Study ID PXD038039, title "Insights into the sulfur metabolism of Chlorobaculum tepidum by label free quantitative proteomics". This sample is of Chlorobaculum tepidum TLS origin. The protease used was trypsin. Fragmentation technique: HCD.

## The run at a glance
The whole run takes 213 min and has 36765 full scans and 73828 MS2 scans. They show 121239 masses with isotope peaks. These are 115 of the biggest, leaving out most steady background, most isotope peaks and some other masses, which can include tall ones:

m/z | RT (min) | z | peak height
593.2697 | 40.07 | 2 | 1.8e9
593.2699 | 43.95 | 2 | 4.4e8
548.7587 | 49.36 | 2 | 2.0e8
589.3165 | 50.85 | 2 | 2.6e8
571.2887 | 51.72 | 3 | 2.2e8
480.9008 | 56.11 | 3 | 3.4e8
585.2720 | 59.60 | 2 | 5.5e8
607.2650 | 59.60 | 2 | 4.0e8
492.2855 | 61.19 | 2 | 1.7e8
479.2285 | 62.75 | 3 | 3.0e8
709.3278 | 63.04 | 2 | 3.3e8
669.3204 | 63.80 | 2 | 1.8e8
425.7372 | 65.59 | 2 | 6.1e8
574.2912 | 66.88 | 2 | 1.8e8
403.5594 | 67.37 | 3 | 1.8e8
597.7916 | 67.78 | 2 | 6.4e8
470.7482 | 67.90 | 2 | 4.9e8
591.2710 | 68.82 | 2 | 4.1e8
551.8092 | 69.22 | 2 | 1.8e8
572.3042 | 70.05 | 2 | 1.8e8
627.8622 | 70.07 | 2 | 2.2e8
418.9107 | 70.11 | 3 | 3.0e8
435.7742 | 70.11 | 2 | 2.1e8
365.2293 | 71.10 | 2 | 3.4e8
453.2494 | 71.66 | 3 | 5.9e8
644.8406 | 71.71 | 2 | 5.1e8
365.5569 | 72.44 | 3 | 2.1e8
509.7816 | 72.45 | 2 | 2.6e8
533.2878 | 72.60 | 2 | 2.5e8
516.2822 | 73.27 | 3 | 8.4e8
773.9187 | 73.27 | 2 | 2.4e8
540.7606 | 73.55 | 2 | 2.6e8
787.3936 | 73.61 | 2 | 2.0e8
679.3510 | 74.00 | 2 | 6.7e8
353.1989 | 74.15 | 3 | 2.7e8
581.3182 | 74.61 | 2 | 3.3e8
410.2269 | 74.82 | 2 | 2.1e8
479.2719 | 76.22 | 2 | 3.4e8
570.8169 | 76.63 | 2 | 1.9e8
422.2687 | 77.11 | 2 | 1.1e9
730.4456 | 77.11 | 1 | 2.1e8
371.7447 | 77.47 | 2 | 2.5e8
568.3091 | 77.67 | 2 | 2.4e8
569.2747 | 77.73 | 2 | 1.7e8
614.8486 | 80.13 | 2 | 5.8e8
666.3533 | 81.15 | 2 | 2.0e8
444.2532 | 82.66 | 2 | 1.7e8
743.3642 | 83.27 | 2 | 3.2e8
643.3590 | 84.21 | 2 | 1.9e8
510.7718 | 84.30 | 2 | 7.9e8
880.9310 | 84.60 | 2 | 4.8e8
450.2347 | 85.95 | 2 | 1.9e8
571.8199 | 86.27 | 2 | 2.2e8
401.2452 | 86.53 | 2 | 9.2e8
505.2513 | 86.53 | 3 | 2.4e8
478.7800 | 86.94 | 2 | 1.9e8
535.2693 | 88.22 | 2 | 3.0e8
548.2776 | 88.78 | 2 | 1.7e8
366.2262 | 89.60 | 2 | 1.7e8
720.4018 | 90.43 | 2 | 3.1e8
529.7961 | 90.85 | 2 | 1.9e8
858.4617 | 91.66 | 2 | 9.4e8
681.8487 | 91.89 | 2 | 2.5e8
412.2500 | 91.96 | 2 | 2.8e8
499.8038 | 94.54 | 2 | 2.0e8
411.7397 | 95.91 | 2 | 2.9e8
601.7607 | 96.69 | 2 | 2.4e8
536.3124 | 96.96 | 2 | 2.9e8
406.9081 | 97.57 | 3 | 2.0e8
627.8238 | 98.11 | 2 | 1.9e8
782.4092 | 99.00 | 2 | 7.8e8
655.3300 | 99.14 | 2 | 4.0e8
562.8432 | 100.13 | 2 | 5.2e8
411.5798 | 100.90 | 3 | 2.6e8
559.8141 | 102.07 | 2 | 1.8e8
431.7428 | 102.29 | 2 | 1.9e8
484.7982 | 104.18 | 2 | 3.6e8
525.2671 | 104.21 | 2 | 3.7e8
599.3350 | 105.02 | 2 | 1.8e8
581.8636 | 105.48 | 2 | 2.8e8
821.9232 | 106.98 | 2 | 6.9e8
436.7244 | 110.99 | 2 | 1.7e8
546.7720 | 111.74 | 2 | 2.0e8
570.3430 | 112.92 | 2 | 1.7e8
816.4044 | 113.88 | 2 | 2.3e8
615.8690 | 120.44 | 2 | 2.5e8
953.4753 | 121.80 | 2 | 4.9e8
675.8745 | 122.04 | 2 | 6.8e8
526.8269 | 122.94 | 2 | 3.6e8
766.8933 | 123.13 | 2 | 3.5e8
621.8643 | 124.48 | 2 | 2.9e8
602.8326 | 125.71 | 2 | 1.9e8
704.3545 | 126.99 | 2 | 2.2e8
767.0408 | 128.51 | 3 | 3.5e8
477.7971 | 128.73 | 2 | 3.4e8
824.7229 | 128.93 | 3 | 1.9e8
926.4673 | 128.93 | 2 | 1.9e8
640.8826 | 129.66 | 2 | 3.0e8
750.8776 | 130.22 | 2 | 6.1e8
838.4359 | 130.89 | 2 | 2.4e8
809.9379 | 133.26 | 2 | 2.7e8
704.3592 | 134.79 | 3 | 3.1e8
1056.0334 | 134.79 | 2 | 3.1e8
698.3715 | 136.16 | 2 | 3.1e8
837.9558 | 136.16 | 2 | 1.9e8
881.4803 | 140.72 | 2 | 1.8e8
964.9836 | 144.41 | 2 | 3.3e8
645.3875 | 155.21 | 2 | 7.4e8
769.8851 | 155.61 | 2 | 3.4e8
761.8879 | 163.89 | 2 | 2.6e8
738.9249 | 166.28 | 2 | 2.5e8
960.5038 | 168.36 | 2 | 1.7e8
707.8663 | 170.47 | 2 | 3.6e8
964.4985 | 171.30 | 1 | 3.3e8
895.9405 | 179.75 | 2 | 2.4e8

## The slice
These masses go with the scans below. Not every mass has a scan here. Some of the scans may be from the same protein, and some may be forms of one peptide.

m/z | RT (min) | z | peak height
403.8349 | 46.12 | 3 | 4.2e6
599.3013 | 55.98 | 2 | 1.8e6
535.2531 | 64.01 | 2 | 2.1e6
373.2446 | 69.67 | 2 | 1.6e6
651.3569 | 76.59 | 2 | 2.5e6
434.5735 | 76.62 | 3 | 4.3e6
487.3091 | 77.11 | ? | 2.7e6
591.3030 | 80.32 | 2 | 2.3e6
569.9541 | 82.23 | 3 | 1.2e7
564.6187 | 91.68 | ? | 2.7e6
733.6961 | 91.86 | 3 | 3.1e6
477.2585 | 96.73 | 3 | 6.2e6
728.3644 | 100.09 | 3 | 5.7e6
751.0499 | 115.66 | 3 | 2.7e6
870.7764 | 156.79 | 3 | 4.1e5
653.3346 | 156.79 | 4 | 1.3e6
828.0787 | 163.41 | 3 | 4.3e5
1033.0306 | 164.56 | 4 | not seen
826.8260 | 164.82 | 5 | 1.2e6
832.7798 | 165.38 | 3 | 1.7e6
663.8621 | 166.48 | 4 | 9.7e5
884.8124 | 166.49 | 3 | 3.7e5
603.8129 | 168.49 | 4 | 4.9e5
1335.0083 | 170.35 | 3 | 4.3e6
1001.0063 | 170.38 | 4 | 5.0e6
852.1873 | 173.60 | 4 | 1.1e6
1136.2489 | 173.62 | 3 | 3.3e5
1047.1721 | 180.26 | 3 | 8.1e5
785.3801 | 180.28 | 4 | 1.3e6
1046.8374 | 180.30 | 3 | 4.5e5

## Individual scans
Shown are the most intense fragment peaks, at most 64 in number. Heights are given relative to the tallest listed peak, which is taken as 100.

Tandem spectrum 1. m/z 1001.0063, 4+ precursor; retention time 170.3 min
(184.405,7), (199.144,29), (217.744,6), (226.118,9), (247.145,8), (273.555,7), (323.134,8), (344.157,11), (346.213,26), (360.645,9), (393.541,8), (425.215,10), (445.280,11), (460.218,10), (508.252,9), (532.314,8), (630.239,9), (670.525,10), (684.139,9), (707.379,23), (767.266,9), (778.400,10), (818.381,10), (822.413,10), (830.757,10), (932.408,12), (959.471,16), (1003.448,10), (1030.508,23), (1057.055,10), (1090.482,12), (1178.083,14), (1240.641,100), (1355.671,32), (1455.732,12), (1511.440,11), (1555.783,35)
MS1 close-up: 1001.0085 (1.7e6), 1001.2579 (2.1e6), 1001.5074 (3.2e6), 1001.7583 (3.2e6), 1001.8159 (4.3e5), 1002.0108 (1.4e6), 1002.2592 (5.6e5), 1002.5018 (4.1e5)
What each peak is: y6 = 707.38 | y7 +D = 822.41 | y8 +H = 959.47 | y9 +A = 1030.51 | y11 +PL = 1240.64 | y12 +D = 1355.67 | y14 +TV = 1555.78 | y14++ = 778.40 | b2 +VV = 199.14 | b3 +F = 346.21 | b4 +V = 445.28 | b5 +S = 532.31 | int. PQ = 226.12 | int. VF = 247.15 | int. GGQT = 344.16 | int. SPQF = 460.22
Sequence: VVFVSPQFSSAQADAIAGDIGGQTVTVDPLAHDYAANLR [highly likely, 90%]
Protein: Adhesion protein, putative (CT2106, Q8KAQ0)

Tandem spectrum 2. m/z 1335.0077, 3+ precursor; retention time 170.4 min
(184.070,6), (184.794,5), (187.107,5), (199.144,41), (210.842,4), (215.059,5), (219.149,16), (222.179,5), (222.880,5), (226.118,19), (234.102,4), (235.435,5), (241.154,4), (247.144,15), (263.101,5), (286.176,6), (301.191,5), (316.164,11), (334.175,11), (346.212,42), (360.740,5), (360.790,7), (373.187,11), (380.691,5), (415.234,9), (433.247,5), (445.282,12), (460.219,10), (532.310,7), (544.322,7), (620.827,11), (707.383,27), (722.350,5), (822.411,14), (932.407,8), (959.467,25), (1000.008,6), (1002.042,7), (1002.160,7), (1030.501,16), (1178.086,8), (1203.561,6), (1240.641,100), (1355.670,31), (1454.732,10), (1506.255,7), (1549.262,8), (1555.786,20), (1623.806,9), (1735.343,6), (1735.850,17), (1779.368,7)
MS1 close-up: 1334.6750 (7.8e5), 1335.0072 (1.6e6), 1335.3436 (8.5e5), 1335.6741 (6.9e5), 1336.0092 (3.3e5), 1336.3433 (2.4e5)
What each peak is: y5 = 544.32 | y6 +Y = 707.38 | y7 +D = 822.41 | y8 +H = 959.47 | y9 +A = 1030.50 | y11 +PL = 1240.64 | y11++ = 620.83 | y12 +D = 1355.67 | y13 +V = 1454.73 | y14 +T = 1555.79 | y31++ = 1549.26 | y34++ +PQF = 1735.34 | b2 +VV = 199.14 | b3 +F = 346.21 | b4 +V = 445.28 | b5 +S = 532.31 | int. VS = 187.11 | int. VF-CO = 219.15 | int. PQ = 226.12 | int. VF = 247.14 | int. FVS-H2O = 316.16 | int. FVS = 334.18 | int. PQF = 373.19 | int. VFVS = 433.25 | int. SPQF = 460.22 | y34++ iso1 = 1735.85
Sequence: VVFVSPQFSSAQADAIAGDIGGQTVTVDPLAHDYAANLR isolated at M+2 [about even, 60%]; VVFVSPQFSSAQADAIAGDIGGQ(deam)TVTVDPLAHDYAANLR isolated at M+1 [less likely, 25%]; VVFVSPQ(deam)FSSAQADAIAGDIGGQTVTVDPLAHDYAANLR isolated at M+1 [less likely, 5%]
Deamidation and a 13C precursor both add about 1 Da.
Protein: Adhesion protein, putative (CT2106, Q8KAQ0)

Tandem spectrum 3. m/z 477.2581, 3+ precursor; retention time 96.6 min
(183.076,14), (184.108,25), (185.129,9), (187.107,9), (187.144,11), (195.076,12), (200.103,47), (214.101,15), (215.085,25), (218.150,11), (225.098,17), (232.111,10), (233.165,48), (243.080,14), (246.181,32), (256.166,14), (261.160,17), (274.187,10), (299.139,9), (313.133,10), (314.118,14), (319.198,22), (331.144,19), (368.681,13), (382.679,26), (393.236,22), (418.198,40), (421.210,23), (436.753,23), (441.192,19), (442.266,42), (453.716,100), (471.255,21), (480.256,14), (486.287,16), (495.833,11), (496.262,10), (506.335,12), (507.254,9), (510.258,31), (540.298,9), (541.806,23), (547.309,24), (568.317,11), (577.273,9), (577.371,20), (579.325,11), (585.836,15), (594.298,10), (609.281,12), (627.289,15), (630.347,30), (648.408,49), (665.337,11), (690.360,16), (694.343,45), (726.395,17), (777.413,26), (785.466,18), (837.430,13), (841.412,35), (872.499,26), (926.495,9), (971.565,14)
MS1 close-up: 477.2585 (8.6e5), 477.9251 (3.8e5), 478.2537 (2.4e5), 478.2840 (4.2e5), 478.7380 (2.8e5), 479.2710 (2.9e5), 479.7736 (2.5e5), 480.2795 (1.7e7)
What each peak is: y2 +VK = 246.18 | y4 +LF = 506.34 | y5 +A = 577.37 | y6 +A = 648.41 | y7 +H = 785.47 | y7++ = 393.24 | y8 +S = 872.50 | y8++ = 436.75 | y9 +V = 971.57 | y9++ = 486.29 | y11++ +AQ = 585.84 | b3 +QMA = 331.14 | y10-NH3++ = 541.81 | b2-NH3 = 243.08 | b3-H2O = 313.13 | b3-NH3 = 314.12 | b4-H2O = 441.19 | b6-H2O = 627.29 | b7-H2O++ = 382.68 | b8-H2O++ = 418.20 | b9-H2O++ = 453.72 | b10-H2O++ = 510.26 | a2 = 232.11 | parent-H2O+++ = 471.26 | int. AL = 185.13 | int. VS = 187.11 | int. AQ = 200.10 | int. SH = 225.10 | int. LF-CO = 233.17 | int. AAL = 256.17 | int. LF = 261.16
Sequence: QMAQVSHAALFVK [almost certain, 99%]
Protein: Adhesion protein, putative (CT2106, Q8KAQ0)

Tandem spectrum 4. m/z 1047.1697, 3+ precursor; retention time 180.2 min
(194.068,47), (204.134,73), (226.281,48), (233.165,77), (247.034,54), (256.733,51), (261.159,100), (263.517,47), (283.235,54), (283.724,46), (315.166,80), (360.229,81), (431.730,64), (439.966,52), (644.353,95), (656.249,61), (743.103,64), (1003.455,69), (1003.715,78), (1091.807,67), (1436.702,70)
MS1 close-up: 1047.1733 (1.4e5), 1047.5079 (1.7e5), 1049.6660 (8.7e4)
What each peak is: y2 +GK = 204.13 | b2 +FL = 261.16 | b3 +V = 360.23 | b5 +FH = 644.35 | b12 = 1436.70 | y3-H2O = 315.17 | a2 = 233.17
Sequence: FLVFHPAWGYFAHEYGLEQIAAEEEGK isolated at M+1 [about even, 60%]
Protein: Adhesion protein, putative (CT2106, Q8KAQ0), if the peptide is right

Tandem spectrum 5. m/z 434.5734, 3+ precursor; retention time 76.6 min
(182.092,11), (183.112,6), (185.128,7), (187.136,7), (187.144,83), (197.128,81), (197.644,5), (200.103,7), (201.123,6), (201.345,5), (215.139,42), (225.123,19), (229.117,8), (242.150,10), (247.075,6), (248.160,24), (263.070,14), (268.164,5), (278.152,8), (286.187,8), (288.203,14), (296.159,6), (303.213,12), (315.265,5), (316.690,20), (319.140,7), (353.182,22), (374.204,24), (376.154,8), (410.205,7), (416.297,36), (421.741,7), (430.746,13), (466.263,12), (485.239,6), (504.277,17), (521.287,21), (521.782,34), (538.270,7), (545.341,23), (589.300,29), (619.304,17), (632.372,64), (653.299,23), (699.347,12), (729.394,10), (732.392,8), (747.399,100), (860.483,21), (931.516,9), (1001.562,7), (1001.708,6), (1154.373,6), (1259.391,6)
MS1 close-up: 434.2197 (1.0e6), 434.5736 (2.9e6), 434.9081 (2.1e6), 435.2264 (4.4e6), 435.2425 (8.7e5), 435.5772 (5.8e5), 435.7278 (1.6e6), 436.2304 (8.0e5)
What each peak is: y2 +RK = 303.21 | y3 +I = 416.30 | y4 +E = 545.34 | y5 +S = 632.37 | y5++ = 316.69 | y6 +D = 747.40 | y6++ = 374.20 | y7 +L = 860.48 | y7++ = 430.75 | y8 +A = 931.52 | y8++ = 466.26 | y2-NH3 = 286.19 | y6-H2O = 729.39 | y7-H2O++ = 421.74 | y9-H2O++ = 521.29 | y9-NH3++ = 521.78 | b2-H2O = 225.12 | b3-H2O = 353.18 | a2 = 215.14 | int. AL = 185.13 | int. QA = 200.10 | int. LD-CO = 201.12 | int. LD = 229.12 | int. LQ = 242.15
Sequence: ELQALDSEIRK [almost certain, 99%]
Protein: Adhesion protein, putative (CT2106, Q8KAQ0)

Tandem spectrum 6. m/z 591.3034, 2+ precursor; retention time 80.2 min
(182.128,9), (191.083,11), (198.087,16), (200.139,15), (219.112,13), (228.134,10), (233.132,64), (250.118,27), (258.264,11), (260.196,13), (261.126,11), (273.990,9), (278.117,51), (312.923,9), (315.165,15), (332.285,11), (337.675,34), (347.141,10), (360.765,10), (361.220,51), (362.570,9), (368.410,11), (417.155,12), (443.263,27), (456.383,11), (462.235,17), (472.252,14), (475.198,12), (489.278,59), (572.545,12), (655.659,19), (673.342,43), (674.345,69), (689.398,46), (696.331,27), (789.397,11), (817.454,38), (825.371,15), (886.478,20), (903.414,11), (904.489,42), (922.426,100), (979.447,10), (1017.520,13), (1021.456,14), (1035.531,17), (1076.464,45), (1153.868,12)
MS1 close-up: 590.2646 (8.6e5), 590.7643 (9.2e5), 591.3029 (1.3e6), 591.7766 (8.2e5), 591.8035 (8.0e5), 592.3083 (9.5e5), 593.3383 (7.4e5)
What each peak is: y2 +MQ = 278.12 | b2 +KA = 200.14 | b5 +TAA = 443.26 | b7 +FV = 689.40 | b8 +Q = 817.45 | b9 +S = 904.49 | b10 +M = 1035.53 | y3-H2O = 347.14 | y4-H2O = 475.20 | b2-H2O = 182.13 | b9-H2O = 886.48 | b10-H2O = 1017.52 | int. VQS = 315.17 | int. FVQS = 462.24
Sequence: KATAAFVQSMQ [almost certain, 99%]
Protein: Adhesion protein, putative (CT2106, Q8KAQ0)

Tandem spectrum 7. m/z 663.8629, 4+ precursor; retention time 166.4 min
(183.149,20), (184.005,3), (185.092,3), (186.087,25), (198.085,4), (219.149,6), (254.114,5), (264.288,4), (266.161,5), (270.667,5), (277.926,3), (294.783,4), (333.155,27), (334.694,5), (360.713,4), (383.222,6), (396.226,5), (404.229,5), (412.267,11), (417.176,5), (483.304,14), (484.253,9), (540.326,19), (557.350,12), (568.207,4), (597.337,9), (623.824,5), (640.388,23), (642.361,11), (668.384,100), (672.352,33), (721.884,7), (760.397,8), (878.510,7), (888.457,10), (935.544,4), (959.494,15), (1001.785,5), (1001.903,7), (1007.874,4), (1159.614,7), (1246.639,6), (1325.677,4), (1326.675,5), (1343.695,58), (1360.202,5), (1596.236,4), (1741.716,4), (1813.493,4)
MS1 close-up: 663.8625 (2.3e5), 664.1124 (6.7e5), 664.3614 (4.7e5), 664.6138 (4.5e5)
What each peak is: y4 = 484.25 | y5 +I = 597.34 | y6 +Y = 760.40 | y7 +Q = 888.46 | y8 +A = 959.49 | y10 +SI = 1159.61 | y11 +S = 1246.64 | y11++ = 623.82 | y12 +P = 1343.70 | y12++ = 672.35 | y13++ +V = 721.88 | b4 = 412.27 | b5 +A = 483.30 | b6 +G = 540.33 | b6++ = 270.67 | b7 +Q = 668.38 | b7++ = 334.69 | b8++ +P = 383.22 | b10 +IG = 935.54 | y2-H2O = 266.16 | y12-H2O = 1325.68 | y12-NH3 = 1326.68 | a7 = 640.39 | int. PS = 185.09 | int. GQ = 186.09 | int. GQF = 333.16 | int. GQPI = 396.23 | int. PIGQFV = 642.36
Sequence: RLAAAGQPIGQFVPSSIAQYIAEHK [almost certain, 99%]
Protein: Probable nicotinate-nucleotide adenylyltransferase (nadD, Q8KGF2)

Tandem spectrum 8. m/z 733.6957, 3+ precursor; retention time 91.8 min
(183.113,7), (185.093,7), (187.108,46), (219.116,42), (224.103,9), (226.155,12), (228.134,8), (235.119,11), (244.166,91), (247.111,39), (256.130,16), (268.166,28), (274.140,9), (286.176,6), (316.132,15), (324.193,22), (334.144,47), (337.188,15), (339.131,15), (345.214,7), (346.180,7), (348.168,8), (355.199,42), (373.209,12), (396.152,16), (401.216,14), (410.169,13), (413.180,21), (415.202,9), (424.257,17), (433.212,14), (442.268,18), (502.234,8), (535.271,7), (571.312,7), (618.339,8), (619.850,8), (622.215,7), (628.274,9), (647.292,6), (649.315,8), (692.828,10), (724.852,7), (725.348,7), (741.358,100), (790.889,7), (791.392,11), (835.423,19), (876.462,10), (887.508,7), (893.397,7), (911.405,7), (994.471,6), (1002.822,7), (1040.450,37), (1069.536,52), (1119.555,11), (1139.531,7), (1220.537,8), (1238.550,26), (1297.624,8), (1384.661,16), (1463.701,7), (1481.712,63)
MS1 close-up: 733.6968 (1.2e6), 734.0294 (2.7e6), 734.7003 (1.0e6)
What each peak is: y2 +PK = 244.17 | y3 +T = 345.21 | y4 +P = 442.27 | y5 +E = 571.31 | y7 +TY = 835.42 | y9 +PH = 1069.54 | y9++ = 535.27 | y12 +GGN = 1297.62 | y12++ = 649.32 | y13 +S = 1384.66 | y13++ = 692.83 | y14 +P = 1481.71 | y14++ = 741.36 | y15++ +V = 790.89 | b2 +VS = 187.11 | b3 +V = 286.18 | b4 +S = 373.21 | y2-H2O = 226.16 | y4-H2O = 424.26 | y14-H2O = 1463.70 | b3-H2O = 268.17 | b4-H2O = 355.20 | b15-NH3++ = 724.85 | int. PS = 185.09 | int. VM(ox)-CO = 219.12 | int. PH = 235.12 | int. VM(ox) = 247.11 | int. SVS-H2O = 256.13 | int. SVS = 274.14 | int. SVM(ox)-H2O = 316.13 | int. SVM(ox) = 334.14 | int. VM(ox)V = 346.18 | int. PSGGN = 413.18 | int. VSVM(ox) = 433.21 | int. PHTYE = 628.27 | b15-NH3++ iso1 = 725.35 | y15++ iso1 = 791.39
Sequence: VSVSVM(ox)VPSGGNPHTYEPTPK [almost certain, 99%]
Protein: Adhesion protein, putative (CT2106, Q8KAQ0)

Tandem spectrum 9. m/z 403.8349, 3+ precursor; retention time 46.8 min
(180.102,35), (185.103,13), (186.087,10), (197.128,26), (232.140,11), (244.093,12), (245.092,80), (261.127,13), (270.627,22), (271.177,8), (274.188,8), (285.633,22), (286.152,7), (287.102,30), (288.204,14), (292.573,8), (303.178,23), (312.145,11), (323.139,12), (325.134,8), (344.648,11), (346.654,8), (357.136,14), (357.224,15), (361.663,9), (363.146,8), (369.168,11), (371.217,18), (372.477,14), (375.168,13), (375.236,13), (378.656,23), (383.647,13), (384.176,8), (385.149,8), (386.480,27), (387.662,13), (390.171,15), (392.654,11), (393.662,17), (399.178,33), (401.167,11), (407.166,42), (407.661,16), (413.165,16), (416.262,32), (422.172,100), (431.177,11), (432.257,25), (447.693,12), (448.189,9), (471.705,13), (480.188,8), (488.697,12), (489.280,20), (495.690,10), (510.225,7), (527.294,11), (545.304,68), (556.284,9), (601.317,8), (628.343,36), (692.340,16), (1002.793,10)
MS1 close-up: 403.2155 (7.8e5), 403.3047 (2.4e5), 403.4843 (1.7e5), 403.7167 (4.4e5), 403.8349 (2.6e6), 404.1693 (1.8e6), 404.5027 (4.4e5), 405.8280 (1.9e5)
What each peak is: nothing assigned
Sequence: unidentified
Seems to contain ions of: LM(ox)ELAGR [z=2] - y2 = 232.14 | b2 = 261.13 | y3 = 303.18 | b3 = 390.17 | y4 = 416.26 | y5 = 545.30 | y6 = 692.34

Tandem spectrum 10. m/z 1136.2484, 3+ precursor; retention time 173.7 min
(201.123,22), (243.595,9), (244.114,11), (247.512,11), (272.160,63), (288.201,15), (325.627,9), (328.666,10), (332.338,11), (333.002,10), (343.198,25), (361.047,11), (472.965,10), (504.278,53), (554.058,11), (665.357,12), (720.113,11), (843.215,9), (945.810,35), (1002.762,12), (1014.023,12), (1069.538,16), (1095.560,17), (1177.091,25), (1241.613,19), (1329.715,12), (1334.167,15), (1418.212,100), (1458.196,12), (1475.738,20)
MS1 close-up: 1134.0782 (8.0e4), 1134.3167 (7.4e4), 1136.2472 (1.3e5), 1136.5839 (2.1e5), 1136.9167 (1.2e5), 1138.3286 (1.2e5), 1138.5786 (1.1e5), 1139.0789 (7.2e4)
What each peak is: y2 +IR = 288.20 | y4 +SE = 504.28 | y11 = 1329.72 | y11++ = 665.36 | y19++ = 1014.02 | y20++ +Y = 1095.56 | y21++ +Y = 1177.09 | y22++ +E = 1241.61 | y24++ +GK = 1334.17 | y26++ +PA = 1418.21 | y27++ +D = 1475.74 | b2 +SL = 201.12 | b3 +A = 272.16 | b4 +A = 343.20
Sequence: SLAAIDPAGKEYYAANAAALDRELQALDSEIR isolated at M+1 [highly likely, 90%]
Protein: Adhesion protein, putative (CT2106, Q8KAQ0)

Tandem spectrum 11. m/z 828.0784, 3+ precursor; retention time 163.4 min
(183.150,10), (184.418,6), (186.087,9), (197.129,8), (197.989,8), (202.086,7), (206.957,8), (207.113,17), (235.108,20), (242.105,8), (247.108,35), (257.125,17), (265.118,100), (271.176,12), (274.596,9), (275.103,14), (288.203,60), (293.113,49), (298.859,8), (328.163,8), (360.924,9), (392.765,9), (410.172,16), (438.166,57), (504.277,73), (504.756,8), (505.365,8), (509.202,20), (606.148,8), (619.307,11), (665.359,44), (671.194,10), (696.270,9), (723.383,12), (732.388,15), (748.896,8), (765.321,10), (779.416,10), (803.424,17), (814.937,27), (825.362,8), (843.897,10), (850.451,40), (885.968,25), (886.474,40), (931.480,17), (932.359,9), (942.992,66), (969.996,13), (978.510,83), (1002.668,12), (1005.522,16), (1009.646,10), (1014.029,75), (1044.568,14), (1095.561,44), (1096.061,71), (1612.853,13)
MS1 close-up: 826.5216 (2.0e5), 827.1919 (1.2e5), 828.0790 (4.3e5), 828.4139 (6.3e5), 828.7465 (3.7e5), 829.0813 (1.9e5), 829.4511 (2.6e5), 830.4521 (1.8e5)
What each peak is: y2 +IR = 288.20 | y4 +SE = 504.28 | y5 +D = 619.31 | y6 +L = 732.39 | y7 +A = 803.42 | y8 +Q = 931.48 | y9 +L = 1044.57 | y11++ +RE = 665.36 | y13++ +LD = 779.42 | y14++ +A = 814.94 | y15++ +A = 850.45 | y16++ +A = 885.97 | y17++ +N = 942.99 | y18++ +A = 978.51 | y19++ +A = 1014.03 | y20++ +Y = 1095.56 | b2 +EY = 293.11 | y2-NH3 = 271.18 | y18-NH3++ = 970.00 | y19-NH3++ = 1005.52 | b2-H2O = 275.10 | b3-H2O = 438.17 | b4-H2O = 509.20 | b7-H2O = 765.32 | a2 = 265.12 | int. AN = 186.09 | int. YA-CO = 207.11 | int. YA = 235.11 | int. AAN = 257.13 | int. AANA = 328.16 | y16++ iso1 = 886.47 | y20++ iso1 = 1096.06
Sequence: EYYAANAAALDRELQALDSEIR [almost certain, 99%]
Protein: Adhesion protein, putative (CT2106, Q8KAQ0)

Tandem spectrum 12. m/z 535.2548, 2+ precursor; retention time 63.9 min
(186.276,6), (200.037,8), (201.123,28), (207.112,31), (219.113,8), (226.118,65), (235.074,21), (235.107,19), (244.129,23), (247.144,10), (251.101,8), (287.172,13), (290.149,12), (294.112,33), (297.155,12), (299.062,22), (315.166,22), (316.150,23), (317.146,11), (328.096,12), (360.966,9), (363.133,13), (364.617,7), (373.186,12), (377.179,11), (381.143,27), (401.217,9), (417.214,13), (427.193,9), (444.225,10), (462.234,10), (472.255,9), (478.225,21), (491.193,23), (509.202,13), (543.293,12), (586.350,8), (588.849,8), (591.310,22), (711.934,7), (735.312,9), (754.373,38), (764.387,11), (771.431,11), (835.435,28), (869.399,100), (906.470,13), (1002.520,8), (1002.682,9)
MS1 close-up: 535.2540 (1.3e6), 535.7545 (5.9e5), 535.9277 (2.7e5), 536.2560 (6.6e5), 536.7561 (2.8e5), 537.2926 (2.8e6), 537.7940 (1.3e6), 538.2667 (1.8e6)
What each peak is: y2 +M(ox)Q = 294.11 | y3 +S = 381.14 | y4 +Q = 509.20 | b3 +ATA = 244.13 | b4 +A = 315.17 | b5 +F = 462.23 | y3-CH4SO = 317.15 | y3-H2O = 363.13 | y4-H2O = 491.19 | b3-H2O = 226.12 | b4-H2O = 297.16 | b5-H2O = 444.23 | b6-H2O = 543.29 | a4 = 287.17 | int. AAF = 290.15
Sequence: ATAAFVQSM(ox)Q [almost certain, 99%]
Protein: Adhesion protein, putative (CT2106, Q8KAQ0)

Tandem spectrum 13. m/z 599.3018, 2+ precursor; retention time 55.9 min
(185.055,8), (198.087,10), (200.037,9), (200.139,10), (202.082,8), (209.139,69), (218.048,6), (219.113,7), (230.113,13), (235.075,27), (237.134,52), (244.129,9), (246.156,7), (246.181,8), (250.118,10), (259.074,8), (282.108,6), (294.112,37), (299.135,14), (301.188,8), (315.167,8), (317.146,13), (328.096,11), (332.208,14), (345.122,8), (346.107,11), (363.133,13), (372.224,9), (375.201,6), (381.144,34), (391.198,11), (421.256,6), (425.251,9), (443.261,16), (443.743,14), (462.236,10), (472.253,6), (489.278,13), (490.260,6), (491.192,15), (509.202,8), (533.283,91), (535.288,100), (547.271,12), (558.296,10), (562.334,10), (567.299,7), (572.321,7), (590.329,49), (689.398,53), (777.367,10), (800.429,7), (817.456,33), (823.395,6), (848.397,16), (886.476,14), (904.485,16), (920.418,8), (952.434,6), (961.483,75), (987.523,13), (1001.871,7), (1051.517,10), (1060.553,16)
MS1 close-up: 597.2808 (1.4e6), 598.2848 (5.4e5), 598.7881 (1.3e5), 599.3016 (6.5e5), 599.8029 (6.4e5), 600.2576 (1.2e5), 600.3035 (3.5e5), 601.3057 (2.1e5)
Against scan 6, the neutral mass is about 16.00 Da heavier. Shared peaks include scan 6's b2, b5, b7, b8 and b9. Shifted by that mass: scan 6's b10 to 1051.52, y2 to 294.11.
What each peak is: y2 +M(ox)Q = 294.11 | y3 +S = 381.14 | y4 +Q = 509.20 | b2 +KA = 200.14 | b3 +T = 301.19 | b4 +A = 372.22 | b5 +A = 443.26 | b6 +F = 590.33 | b7 +V = 689.40 | b8 +Q = 817.46 | b9 +S = 904.49 | b10 +M(ox) = 1051.52 | y2-CH4SO = 230.11 | y3-CH4SO = 317.15 | y3-H2O = 363.13 | y4-H2O = 491.19 | b5-H2O = 425.25 | b6-H2O = 572.32 | b8-NH3 = 800.43 | b9-H2O = 886.48 | b9-H2O++ = 443.74 | b10-CH4SO = 987.52 | a6 = 562.33 | parent-CH4SO++ = 567.30 | int. ATA = 244.13 | int. VQS = 315.17 | int. FVQ = 375.20 | int. TAAF = 391.20 | int. FVQS = 462.24
Sequence: KATAAFVQSM(ox)Q [almost certain, 99%]
Protein: Adhesion protein, putative (CT2106, Q8KAQ0)
Probable co-eluting peptide: HVLATEGDEVK [z=2] - b2 = 237.13 | y2 = 246.18 | b4 = 421.26 | y5 = 547.27 | y7 = 777.37 | b8 = 823.40 | y8 = 848.40 | b9 = 952.43 | y9 = 961.48 | y10 = 1060.55

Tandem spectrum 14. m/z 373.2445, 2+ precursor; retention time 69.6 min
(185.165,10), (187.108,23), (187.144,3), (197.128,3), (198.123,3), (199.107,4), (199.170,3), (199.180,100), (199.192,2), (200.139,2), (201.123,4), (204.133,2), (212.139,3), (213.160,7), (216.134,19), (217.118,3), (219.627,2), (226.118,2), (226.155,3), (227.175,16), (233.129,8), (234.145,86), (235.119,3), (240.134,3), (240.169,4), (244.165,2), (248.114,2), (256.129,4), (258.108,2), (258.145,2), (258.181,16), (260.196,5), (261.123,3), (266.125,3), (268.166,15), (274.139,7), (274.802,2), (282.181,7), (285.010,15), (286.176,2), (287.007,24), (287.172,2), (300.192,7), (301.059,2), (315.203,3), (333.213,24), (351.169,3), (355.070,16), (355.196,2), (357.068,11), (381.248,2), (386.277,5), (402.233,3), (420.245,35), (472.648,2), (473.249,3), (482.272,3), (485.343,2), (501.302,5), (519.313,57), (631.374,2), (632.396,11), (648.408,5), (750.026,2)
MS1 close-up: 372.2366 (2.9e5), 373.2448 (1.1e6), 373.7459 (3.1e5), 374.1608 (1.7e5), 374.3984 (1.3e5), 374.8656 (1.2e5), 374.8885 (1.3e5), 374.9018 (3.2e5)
What each peak is: y2 +SK = 234.15 | y3 +V = 333.21 | y4 +S = 420.25 | y5 +V = 519.31 | y6 +I = 632.40 | b2 +LI = 227.18 | y2-H2O = 216.13 | y2-NH3 = 217.12 | y3-H2O = 315.20 | y4-H2O = 402.23 | y5-H2O = 501.30 | a2 = 199.18 | int. IV-CO = 185.17 | int. VS = 187.11 | int. IV = 213.16 | int. SVS-H2O = 256.13 | int. VSV-H2O = 268.17 | int. SVS = 274.14 | int. IVS-H2O = 282.18 | int. VSV = 286.18 | int. IVS = 300.19
Sequence: LIVSVSK [almost certain, 99%]
Protein: Probable nicotinate-nucleotide adenylyltransferase (nadD, Q8KGF2)

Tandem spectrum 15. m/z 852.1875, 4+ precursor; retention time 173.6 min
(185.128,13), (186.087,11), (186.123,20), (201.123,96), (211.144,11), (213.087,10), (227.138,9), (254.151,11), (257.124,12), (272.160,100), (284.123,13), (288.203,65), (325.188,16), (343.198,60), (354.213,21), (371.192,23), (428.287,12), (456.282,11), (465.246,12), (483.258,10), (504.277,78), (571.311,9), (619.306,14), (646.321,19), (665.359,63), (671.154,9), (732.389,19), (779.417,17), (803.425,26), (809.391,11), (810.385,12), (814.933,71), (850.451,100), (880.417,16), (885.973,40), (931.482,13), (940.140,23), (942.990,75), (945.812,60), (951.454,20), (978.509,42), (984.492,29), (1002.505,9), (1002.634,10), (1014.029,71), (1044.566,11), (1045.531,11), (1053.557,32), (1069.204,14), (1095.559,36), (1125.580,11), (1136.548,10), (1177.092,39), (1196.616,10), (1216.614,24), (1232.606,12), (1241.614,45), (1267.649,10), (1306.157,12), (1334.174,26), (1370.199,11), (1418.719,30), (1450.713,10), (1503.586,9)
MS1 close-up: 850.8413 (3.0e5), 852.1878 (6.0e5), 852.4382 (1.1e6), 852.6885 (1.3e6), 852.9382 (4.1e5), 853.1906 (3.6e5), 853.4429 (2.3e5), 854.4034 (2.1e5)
Against scan 11, the neutral mass is about 923.51 Da heavier. The peaks in common include that scan's y13++, y14++, y15++, y16++, y17++, y18++, y19++ and y20++. Shifted by that mass: scan 11's b2 to 1216.61 (b12 here).
What each peak is: y2 +IR = 288.20 | y4 +SE = 504.28 | y5 +D = 619.31 | y6 +L = 732.39 | y7 +A = 803.43 | y8 +Q = 931.48 | y9 +L = 1044.57 | y11++ +RE = 665.36 | y13++ +LD = 779.42 | y14++ +A = 814.93 | y15++ +A = 850.45 | y16++ +A = 885.97 | y17++ +N = 942.99 | y18++ +A = 978.51 | y19++ +A = 1014.03 | y20++ +Y = 1095.56 | y21++ +Y = 1177.09 | y22++ +E = 1241.61 | y24++ +GK = 1334.17 | y26+++ +PA = 945.81 | y29+++ +AID = 1045.53 | y30+++ +A = 1069.20 | b2 +SL = 201.12 | b3 +A = 272.16 | b4 +A = 343.20 | b5 +I = 456.28 | b6 +D = 571.31 | b11 = 1053.56 | b12 +Y = 1216.61 | b14 +YA = 1450.71 | y22-H2O++ = 1232.61 | b3-H2O = 254.15 | b4-H2O = 325.19 | b16-H2O++ = 809.39 | a5 = 428.29 | int. LA = 185.13 | int. AN = 186.09 | int. GK = 186.12 | int. DP = 213.09 | int. AAN = 257.12 | int. DPA = 284.12 | int. PAGK = 354.21 | int. ELQ = 371.19 | int. PAGKE = 483.26 | int. PAGKEY = 646.32
Sequence: SLAAIDPAGKEYYAANAAALDRELQALDSEIR [almost certain, 99%]
Protein: Adhesion protein, putative (CT2106, Q8KAQ0)

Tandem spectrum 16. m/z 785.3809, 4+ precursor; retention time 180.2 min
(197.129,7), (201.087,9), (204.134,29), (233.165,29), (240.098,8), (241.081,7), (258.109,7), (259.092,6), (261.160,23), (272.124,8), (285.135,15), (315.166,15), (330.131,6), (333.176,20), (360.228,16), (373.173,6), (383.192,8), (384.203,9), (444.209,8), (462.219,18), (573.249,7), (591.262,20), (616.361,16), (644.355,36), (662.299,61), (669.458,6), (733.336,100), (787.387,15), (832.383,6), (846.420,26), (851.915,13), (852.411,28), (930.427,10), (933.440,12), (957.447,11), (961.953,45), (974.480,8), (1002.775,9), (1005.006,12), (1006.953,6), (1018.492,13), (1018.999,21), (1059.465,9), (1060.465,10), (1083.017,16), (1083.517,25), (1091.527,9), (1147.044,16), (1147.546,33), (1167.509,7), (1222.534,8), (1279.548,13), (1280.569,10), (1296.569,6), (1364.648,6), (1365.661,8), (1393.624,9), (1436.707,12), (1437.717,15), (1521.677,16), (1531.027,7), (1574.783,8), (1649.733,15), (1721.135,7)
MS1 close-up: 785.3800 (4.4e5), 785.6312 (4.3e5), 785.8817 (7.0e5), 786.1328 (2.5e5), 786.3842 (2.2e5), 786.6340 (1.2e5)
What each peak is: y2 +GK = 204.13 | y3 +E = 333.18 | y4 +E = 462.22 | y5 +E = 591.26 | y6 +A = 662.30 | y7 +A = 733.34 | y8 +I = 846.42 | y9 +Q = 974.48 | y22+++ = 832.38 | b2 +FL = 261.16 | b3 +V = 360.23 | b5 +FH = 644.36 | b12 = 1436.71 | b13++ +H = 787.39 | b14++ +E = 851.92 | b15++ +Y = 933.44 | b16++ +G = 961.95 | b17++ +L = 1018.49 | b18++ +E = 1083.02 | b19++ +Q = 1147.04 | y3-H2O = 315.17 | y4-H2O = 444.21 | y5-H2O = 573.25 | y9-NH3 = 957.45 | a2 = 233.17 | a5 = 616.36 | int. AE = 201.09 | int. EQ-H2O = 240.10 | int. EE-H2O = 241.08 | int. EQ = 258.11 | int. EE = 259.09 | int. AAE = 272.12 | int. FH = 285.14 | int. AEE = 330.13 | int. VFH = 384.20 | b17++ iso1 = 1019.00 | b18++ iso1 = 1083.52 | b19++ iso1 = 1147.55 | b12 iso1 = 1437.72
Sequence: FLVFHPAWGYFAHEYGLEQIAAEEEGK [almost certain, 99%]
Protein: Adhesion protein, putative (CT2106, Q8KAQ0)

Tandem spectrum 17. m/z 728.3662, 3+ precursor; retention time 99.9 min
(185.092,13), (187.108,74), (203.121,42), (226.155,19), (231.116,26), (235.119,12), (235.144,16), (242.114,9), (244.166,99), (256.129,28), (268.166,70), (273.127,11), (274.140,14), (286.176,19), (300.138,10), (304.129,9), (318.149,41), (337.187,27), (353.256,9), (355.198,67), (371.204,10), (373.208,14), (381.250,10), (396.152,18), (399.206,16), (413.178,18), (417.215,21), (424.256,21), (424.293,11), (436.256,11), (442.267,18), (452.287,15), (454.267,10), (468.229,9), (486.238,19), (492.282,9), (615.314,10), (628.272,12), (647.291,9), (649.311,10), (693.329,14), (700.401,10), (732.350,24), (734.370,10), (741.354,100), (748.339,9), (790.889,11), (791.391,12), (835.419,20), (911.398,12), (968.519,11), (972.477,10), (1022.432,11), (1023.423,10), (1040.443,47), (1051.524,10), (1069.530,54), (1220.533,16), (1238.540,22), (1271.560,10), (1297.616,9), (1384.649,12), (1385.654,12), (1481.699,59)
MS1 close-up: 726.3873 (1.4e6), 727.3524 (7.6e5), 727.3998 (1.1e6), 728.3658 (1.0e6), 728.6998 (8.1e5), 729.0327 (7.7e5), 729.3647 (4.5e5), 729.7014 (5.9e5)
Compared with scan 8, the neutral mass is about 15.99 Da lighter. The peaks in common include scan 8's y7, y9, y12, y12++, y13, y14, y14++ and y15++.
What each peak is: y2 +PK = 244.17 | y4 +PT = 442.27 | y6 +YE = 734.37 | y7 +T = 835.42 | y8 +H = 972.48 | y9 +P = 1069.53 | y12 +GGN = 1297.62 | y12++ = 649.31 | y13 +S = 1384.65 | y14 +P = 1481.70 | y14++ = 741.35 | y15++ +V = 790.89 | b2 +VS = 187.11 | b3 +V = 286.18 | b4 +S = 373.21 | y2-H2O = 226.16 | y4-H2O = 424.26 | y9-H2O = 1051.52 | y14-H2O++ = 732.35 | b3-H2O = 268.17 | b4-H2O = 355.20 | b5-H2O = 454.27 | int. PS = 185.09 | int. VM-CO = 203.12 | int. VM = 231.12 | int. PH = 235.12 | int. PSG = 242.11 | int. SVS-H2O = 256.13 | int. SVS = 274.14 | int. SVM-H2O = 300.14 | int. SVM = 318.15 | int. PSGGN = 413.18 | int. VSVM = 417.22 | int. PHTYE = 628.27 | y15++ iso1 = 791.39 | y13 iso1 = 1385.65
Sequence: VSVSVMVPSGGNPHTYEPTPK [almost certain, 99%]
Protein: Adhesion protein, putative (CT2106, Q8KAQ0)

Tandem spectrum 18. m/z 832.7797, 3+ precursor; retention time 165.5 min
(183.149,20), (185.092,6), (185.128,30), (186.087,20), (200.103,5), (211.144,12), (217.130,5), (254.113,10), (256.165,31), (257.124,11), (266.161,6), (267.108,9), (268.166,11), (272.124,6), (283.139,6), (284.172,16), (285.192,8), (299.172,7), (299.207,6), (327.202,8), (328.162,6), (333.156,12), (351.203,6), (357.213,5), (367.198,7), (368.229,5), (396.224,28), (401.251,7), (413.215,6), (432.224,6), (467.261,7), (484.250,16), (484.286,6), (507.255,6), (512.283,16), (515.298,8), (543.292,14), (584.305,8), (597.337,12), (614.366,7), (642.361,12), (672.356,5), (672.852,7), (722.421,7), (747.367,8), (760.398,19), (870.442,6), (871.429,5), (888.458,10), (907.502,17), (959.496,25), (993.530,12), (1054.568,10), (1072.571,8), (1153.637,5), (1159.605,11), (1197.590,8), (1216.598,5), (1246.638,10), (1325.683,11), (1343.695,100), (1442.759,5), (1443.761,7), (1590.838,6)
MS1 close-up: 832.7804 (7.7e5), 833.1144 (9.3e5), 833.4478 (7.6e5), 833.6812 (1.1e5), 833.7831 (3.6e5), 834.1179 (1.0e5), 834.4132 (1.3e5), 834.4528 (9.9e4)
Relative to scan 7, this peptide measures about 156.11 Da lighter. The peaks in common include scan 7's y5, y6, y7, y8, y10, y11, y12 and y12++. Moved by the same mass: scan 7's b4 to 256.17 (b3 here), b5 to 327.20 (b4 here), b7 to 512.28 (b6 here).
What each peak is: y2 +HK = 284.17 | y3 +E = 413.22 | y4 +A = 484.25 | y5 +I = 597.34 | y5++ = 299.17 | y6 +Y = 760.40 | y7 +Q = 888.46 | y8 +A = 959.50 | y9 +I = 1072.57 | y10 +S = 1159.61 | y11 +S = 1246.64 | y12 +P = 1343.70 | y12++ = 672.36 | y13 +V = 1442.76 | b2 +LA = 185.13 | b3 +A = 256.17 | b4 +A = 327.20 | b6 +GQ = 512.28 | b8 +PI = 722.42 | b10 +GQ = 907.50 | b11 +F = 1054.57 | b12 +V = 1153.64 | y2-H2O = 266.16 | y7-H2O = 870.44 | y7-NH3 = 871.43 | y12-H2O = 1325.68 | a4 = 299.21 | a6 = 484.29 | int. PI-CO = 183.15 | int. PS = 185.09 | int. GQ = 186.09 | int. AQ = 200.10 | int. PI = 211.14 | int. PSS-H2O = 254.11 | int. AGQ = 257.12 | int. EH = 267.11 | int. PIG = 268.17 | int. PSS = 272.12 | int. GQP = 283.14 | int. AAGQ = 328.16 | int. GQF = 333.16 | int. GQPI = 396.22 | int. GQFV = 432.22 | int. PIGQF = 543.29 | int. PSSIAQ = 584.31 | int. PIGQFV = 642.36 | y12++ iso1 = 672.85 | y13 iso1 = 1443.76
Sequence: LAAAGQPIGQFVPSSIAQYIAEHK [almost certain, 99%]
Protein: Probable nicotinate-nucleotide adenylyltransferase (nadD, Q8KGF2)

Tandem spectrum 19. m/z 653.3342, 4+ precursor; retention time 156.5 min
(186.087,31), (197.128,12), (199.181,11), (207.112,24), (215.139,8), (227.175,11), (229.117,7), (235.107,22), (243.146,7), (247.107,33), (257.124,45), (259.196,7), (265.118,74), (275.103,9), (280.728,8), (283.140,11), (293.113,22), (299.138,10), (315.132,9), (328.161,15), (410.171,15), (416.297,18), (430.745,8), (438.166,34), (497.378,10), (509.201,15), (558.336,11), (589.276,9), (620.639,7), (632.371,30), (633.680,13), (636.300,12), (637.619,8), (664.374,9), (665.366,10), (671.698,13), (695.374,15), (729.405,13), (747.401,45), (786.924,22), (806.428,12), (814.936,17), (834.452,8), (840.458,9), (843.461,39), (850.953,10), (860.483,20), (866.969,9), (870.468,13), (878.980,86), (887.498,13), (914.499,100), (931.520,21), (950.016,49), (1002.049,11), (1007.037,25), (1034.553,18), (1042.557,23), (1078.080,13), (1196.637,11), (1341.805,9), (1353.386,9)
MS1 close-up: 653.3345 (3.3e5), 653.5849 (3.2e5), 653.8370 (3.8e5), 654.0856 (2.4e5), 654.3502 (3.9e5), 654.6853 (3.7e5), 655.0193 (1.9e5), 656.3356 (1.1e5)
Compared with scan 11, this peptide measures about 128.09 Da heavier. The peaks in common include that scan's b2. Moved by the same mass: that scan's y2 to 416.30 (y3 here), y4 to 632.37 (y5 here), y5 to 747.40 (y6 here), y6 to 860.48 (y7 here), y7 to 931.52 (y8 here).
What each peak is: y3 +IRK = 416.30 | y5 +SE = 632.37 | y6 +D = 747.40 | y7 +L = 860.48 | y7++ = 430.75 | y8 +A = 931.52 | y12++ = 729.41 | y13++ +D = 786.92 | y14++ +L = 843.46 | y15++ +A = 878.98 | y16++ +A = 914.50 | y17++ +A = 950.02 | y17+++ = 633.68 | y18++ +N = 1007.04 | y18+++ = 671.70 | y19++ +A = 1042.56 | y19+++ = 695.37 | y20++ +A = 1078.08 | b2 +EY = 293.11 | y14-H2O++ = 834.45 | y15-NH3++ = 870.47 | b2-H2O = 275.10 | b3-H2O = 438.17 | b4-H2O = 509.20 | a2 = 265.12 | int. AN = 186.09 | int. YA-CO = 207.11 | int. LD = 229.12 | int. YA = 235.11 | int. AAN = 257.12 | int. AANA = 328.16
Sequence: EYYAANAAALDRELQALDSEIRK [almost certain, 99%]
Protein: Adhesion protein, putative (CT2106, Q8KAQ0)

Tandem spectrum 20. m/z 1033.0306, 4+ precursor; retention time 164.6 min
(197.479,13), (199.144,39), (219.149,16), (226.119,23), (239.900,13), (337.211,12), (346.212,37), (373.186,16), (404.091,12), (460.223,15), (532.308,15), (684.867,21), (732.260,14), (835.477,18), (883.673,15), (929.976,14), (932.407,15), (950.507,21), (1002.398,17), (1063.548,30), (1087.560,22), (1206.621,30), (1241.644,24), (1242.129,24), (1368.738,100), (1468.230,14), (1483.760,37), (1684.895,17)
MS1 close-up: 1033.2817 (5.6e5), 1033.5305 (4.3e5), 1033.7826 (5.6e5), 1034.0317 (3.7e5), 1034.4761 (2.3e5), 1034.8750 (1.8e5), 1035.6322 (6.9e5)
Against scan 1, the neutral mass is about 128.10 Da heavier. Shared peaks include that scan's b2, b3 and b5. Moved by the same mass: that scan's y6 to 835.48 (y7 here), y7 to 950.51 (y8 here), y8 to 1087.56 (y9 here), y11 to 1368.74 (y12 here), y12 to 1483.76 (y13 here).
What each peak is: y7 = 835.48 | y8 +D = 950.51 | y9 +H = 1087.56 | y12 +PLA = 1368.74 | y12++ = 684.87 | y13 +D = 1483.76 | y20++ = 1063.55 | y24++ = 1241.64 | b2 +VV = 199.14 | b3 +F = 346.21 | b5 +VS = 532.31 | int. PQ = 226.12 | int. PQF = 373.19
Sequence: VVFVSPQFSSAQADAIAGDIGGQTVTVDPLAHDYAANLRK [highly likely, 90%]
Protein: Adhesion protein, putative (CT2106, Q8KAQ0)

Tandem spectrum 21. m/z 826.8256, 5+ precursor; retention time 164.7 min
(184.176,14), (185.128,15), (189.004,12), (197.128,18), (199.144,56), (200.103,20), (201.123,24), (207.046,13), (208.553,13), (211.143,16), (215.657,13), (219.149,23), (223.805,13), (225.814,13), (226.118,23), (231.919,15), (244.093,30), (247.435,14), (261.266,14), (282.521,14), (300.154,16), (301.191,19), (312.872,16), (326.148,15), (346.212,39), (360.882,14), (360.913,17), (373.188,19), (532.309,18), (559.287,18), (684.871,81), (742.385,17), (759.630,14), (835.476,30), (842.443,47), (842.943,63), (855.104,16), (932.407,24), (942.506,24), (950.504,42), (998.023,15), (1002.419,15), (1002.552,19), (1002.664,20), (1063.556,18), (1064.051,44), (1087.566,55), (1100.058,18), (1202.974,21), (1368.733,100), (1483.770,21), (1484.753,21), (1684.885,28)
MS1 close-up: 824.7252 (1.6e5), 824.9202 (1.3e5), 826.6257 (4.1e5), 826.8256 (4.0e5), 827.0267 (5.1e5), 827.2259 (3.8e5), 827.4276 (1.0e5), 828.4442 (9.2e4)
What each peak is: y5++ = 301.19 | y7 +YA = 835.48 | y8 +D = 950.50 | y9 +H = 1087.57 | y12 +PLA = 1368.73 | y12++ = 684.87 | y13 +D = 1483.77 | y13++ = 742.39 | y15++ +TV = 842.44 | y17++ +TV = 942.51 | y20++ +GGQ = 1063.56 | b2 +VV = 199.14 | b3 +F = 346.21 | b5 +VS = 532.31 | y18-NH3++ = 998.02 | int. AI = 185.13 | int. AQ = 200.10 | int. TV = 201.12 | int. PL = 211.14 | int. PQ = 226.12 | int. AGD = 244.09 | int. DAI = 300.15 | int. PQF = 373.19 | y15++ iso1 = 842.94 | y20++ iso1 = 1064.05
Sequence: VVFVSPQFSSAQADAIAGDIGGQTVTVDPLAHDYAANLRK isolated at M+1 [highly likely, 85%]
Protein: Adhesion protein, putative (CT2106, Q8KAQ0)

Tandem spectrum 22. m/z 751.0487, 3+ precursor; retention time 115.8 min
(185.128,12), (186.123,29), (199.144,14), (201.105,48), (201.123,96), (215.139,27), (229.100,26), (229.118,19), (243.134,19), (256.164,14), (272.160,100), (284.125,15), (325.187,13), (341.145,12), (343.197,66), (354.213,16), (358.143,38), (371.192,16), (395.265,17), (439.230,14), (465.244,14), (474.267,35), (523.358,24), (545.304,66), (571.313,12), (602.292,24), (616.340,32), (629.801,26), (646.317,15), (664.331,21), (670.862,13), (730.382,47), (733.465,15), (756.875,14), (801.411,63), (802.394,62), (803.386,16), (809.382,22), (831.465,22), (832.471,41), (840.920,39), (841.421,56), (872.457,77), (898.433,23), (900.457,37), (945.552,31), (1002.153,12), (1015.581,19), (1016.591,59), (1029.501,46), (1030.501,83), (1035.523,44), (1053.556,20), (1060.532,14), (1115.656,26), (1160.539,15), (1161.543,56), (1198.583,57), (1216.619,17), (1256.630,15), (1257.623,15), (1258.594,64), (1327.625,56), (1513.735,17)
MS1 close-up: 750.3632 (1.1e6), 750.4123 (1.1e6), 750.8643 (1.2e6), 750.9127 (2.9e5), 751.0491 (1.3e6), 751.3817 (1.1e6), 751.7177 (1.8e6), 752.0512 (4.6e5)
Relative to scan 15, the neutral mass is about 1154.60 Da lighter. Shared peaks include that scan's b2, b3, b4, b6, b11 and b12. Moved by the same mass, divided by the ion's charge: that scan's y24++ to 756.88 (y14++ here).
What each peak is: y4 = 474.27 | y5 +A = 545.30 | y6 +A = 616.34 | y7 +N = 730.38 | y9 +AA = 872.46 | y10 +Y = 1035.52 | y11 +Y = 1198.58 | y12 +E = 1327.63 | y14++ +GK = 756.88 | y16++ +PA = 840.92 | y17++ +D = 898.43 | b2 +SL = 201.12 | b3 +A = 272.16 | b4 +A = 343.20 | b6 +ID = 571.31 | b11 = 1053.56 | b12 +Y = 1216.62 | b4-H2O = 325.19 | b21-NH3++ = 1030.50 | int. LA = 185.13 | int. GK = 186.12 | int. ID = 229.12 | int. LAA = 256.16 | int. DPA = 284.13 | int. DPAG = 341.15 | int. PAGK = 354.21 | int. AAID = 371.19 | int. PAGKEY = 646.32 | y16++ iso1 = 841.42
Sequence: SLAAIDPAGKEYYAANAAALDR [almost certain, 99%]
Protein: Adhesion protein, putative (CT2106, Q8KAQ0)

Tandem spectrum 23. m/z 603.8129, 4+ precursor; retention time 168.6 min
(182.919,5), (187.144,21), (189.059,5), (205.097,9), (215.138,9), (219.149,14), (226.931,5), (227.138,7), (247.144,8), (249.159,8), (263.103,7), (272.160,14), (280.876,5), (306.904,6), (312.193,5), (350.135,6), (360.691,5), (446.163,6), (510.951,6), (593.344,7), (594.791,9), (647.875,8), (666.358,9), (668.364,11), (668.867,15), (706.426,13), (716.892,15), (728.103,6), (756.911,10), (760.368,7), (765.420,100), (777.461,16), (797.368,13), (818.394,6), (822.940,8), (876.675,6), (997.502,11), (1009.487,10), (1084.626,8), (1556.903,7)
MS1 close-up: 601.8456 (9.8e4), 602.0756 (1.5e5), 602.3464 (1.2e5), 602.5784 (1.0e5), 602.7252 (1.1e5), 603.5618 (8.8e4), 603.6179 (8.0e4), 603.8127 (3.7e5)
What each peak is: y5 = 593.34 | y6 +L = 706.43 | y7 +A = 777.46 | y10 +GHL = 1084.63 | y12++ +HN = 668.36 | y13++ +P = 716.89 | y14++ +P = 765.42 | y15++ +D = 822.94 | b3 +TAV = 272.16 | y14-NH3++ = 756.91 | int. FG = 205.10 | int. VF-CO = 219.15 | int. VF = 247.14 | int. FD = 263.10 | int. SFD = 350.14 | y12++ iso1 = 668.87
Sequence: TAVFGGSFDPPHNGHLALSLFAR isolated at M+1 [highly likely, 90%]
Protein: Probable nicotinate-nucleotide adenylyltransferase (nadD, Q8KGF2)

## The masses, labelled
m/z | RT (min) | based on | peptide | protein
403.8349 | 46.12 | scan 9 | unlabelled | -
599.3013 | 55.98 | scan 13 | KATAAFVQSM(ox)Q | Adhesion protein, putative (Q8KAQ0)
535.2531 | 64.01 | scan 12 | ATAAFVQSM(ox)Q | Adhesion protein, putative (Q8KAQ0)
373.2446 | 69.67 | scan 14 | LIVSVSK | nadD
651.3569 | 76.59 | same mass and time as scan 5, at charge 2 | ELQALDSEIRK | Adhesion protein, putative (Q8KAQ0)
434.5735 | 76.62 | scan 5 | ELQALDSEIRK | Adhesion protein, putative (Q8KAQ0)
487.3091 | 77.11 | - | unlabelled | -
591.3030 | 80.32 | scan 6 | KATAAFVQSMQ | Adhesion protein, putative (Q8KAQ0)
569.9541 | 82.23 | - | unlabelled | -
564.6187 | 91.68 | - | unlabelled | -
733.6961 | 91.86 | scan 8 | VSVSVM(ox)VPSGGNPHTYEPTPK | Adhesion protein, putative (Q8KAQ0)
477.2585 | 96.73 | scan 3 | QMAQVSHAALFVK | Adhesion protein, putative (Q8KAQ0)
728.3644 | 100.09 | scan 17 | VSVSVMVPSGGNPHTYEPTPK | Adhesion protein, putative (Q8KAQ0)
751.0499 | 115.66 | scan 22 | SLAAIDPAGKEYYAANAAALDR | Adhesion protein, putative (Q8KAQ0)
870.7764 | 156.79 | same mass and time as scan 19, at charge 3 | EYYAANAAALDRELQALDSEIRK | Adhesion protein, putative (Q8KAQ0)
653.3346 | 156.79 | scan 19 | EYYAANAAALDRELQALDSEIRK | Adhesion protein, putative (Q8KAQ0)
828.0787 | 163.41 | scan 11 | EYYAANAAALDRELQALDSEIR | Adhesion protein, putative (Q8KAQ0)
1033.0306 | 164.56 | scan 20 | VVFVSPQFSSAQADAIAGDIGGQTVTVDPLAHDYAANLRK | Adhesion protein, putative (Q8KAQ0)
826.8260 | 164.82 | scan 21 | VVFVSPQFSSAQADAIAGDIGGQTVTVDPLAHDYAANLRK isolated at M+1 | Adhesion protein, putative (Q8KAQ0)
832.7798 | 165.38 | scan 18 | LAAAGQPIGQFVPSSIAQYIAEHK | nadD
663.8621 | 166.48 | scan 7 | RLAAAGQPIGQFVPSSIAQYIAEHK | nadD
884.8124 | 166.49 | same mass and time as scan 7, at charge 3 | RLAAAGQPIGQFVPSSIAQYIAEHK | nadD
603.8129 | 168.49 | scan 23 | TAVFGGSFDPPHNGHLALSLFAR isolated at M+1 | nadD
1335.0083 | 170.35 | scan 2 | VVFVSPQFSSAQADAIAGDIGGQTVTVDPLAHDYAANLR isolated at M+2 (uncertain) | Adhesion protein, putative (Q8KAQ0)
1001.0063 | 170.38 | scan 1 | VVFVSPQFSSAQADAIAGDIGGQTVTVDPLAHDYAANLR | Adhesion protein, putative (Q8KAQ0)
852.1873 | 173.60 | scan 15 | SLAAIDPAGKEYYAANAAALDRELQALDSEIR | Adhesion protein, putative (Q8KAQ0)
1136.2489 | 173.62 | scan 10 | SLAAIDPAGKEYYAANAAALDRELQALDSEIR isolated at M+1 | Adhesion protein, putative (Q8KAQ0)
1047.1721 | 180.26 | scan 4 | FLVFHPAWGYFAHEYGLEQIAAEEEGK isolated at M+1 (uncertain) | Adhesion protein, putative (Q8KAQ0), if the peptide is right
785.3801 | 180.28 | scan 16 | FLVFHPAWGYFAHEYGLEQIAAEEEGK | Adhesion protein, putative (Q8KAQ0)
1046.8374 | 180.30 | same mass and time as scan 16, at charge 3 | FLVFHPAWGYFAHEYGLEQIAAEEEGK | Adhesion protein, putative (Q8KAQ0)

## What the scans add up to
- Scans 1, 2, 3, 5, 6, 8, 10, 11, 12, 13, 15, 16, 17, 19, 20, 21 and 22: 12 peptides of Adhesion protein, putative (CT2106, Q8KAQ0). These scans cover residues 96-129, 206-238, 248-274 and 295-344 of its 344 residues. Scan 4 may belong here too.
- Scans 7, 14, 18 and 23: 4 peptides of Probable nicotinate-nucleotide adenylyltransferase (nadD, Q8KGF2). These scans cover residues 3-25, 33-39 and 167-191 of its 195 residues.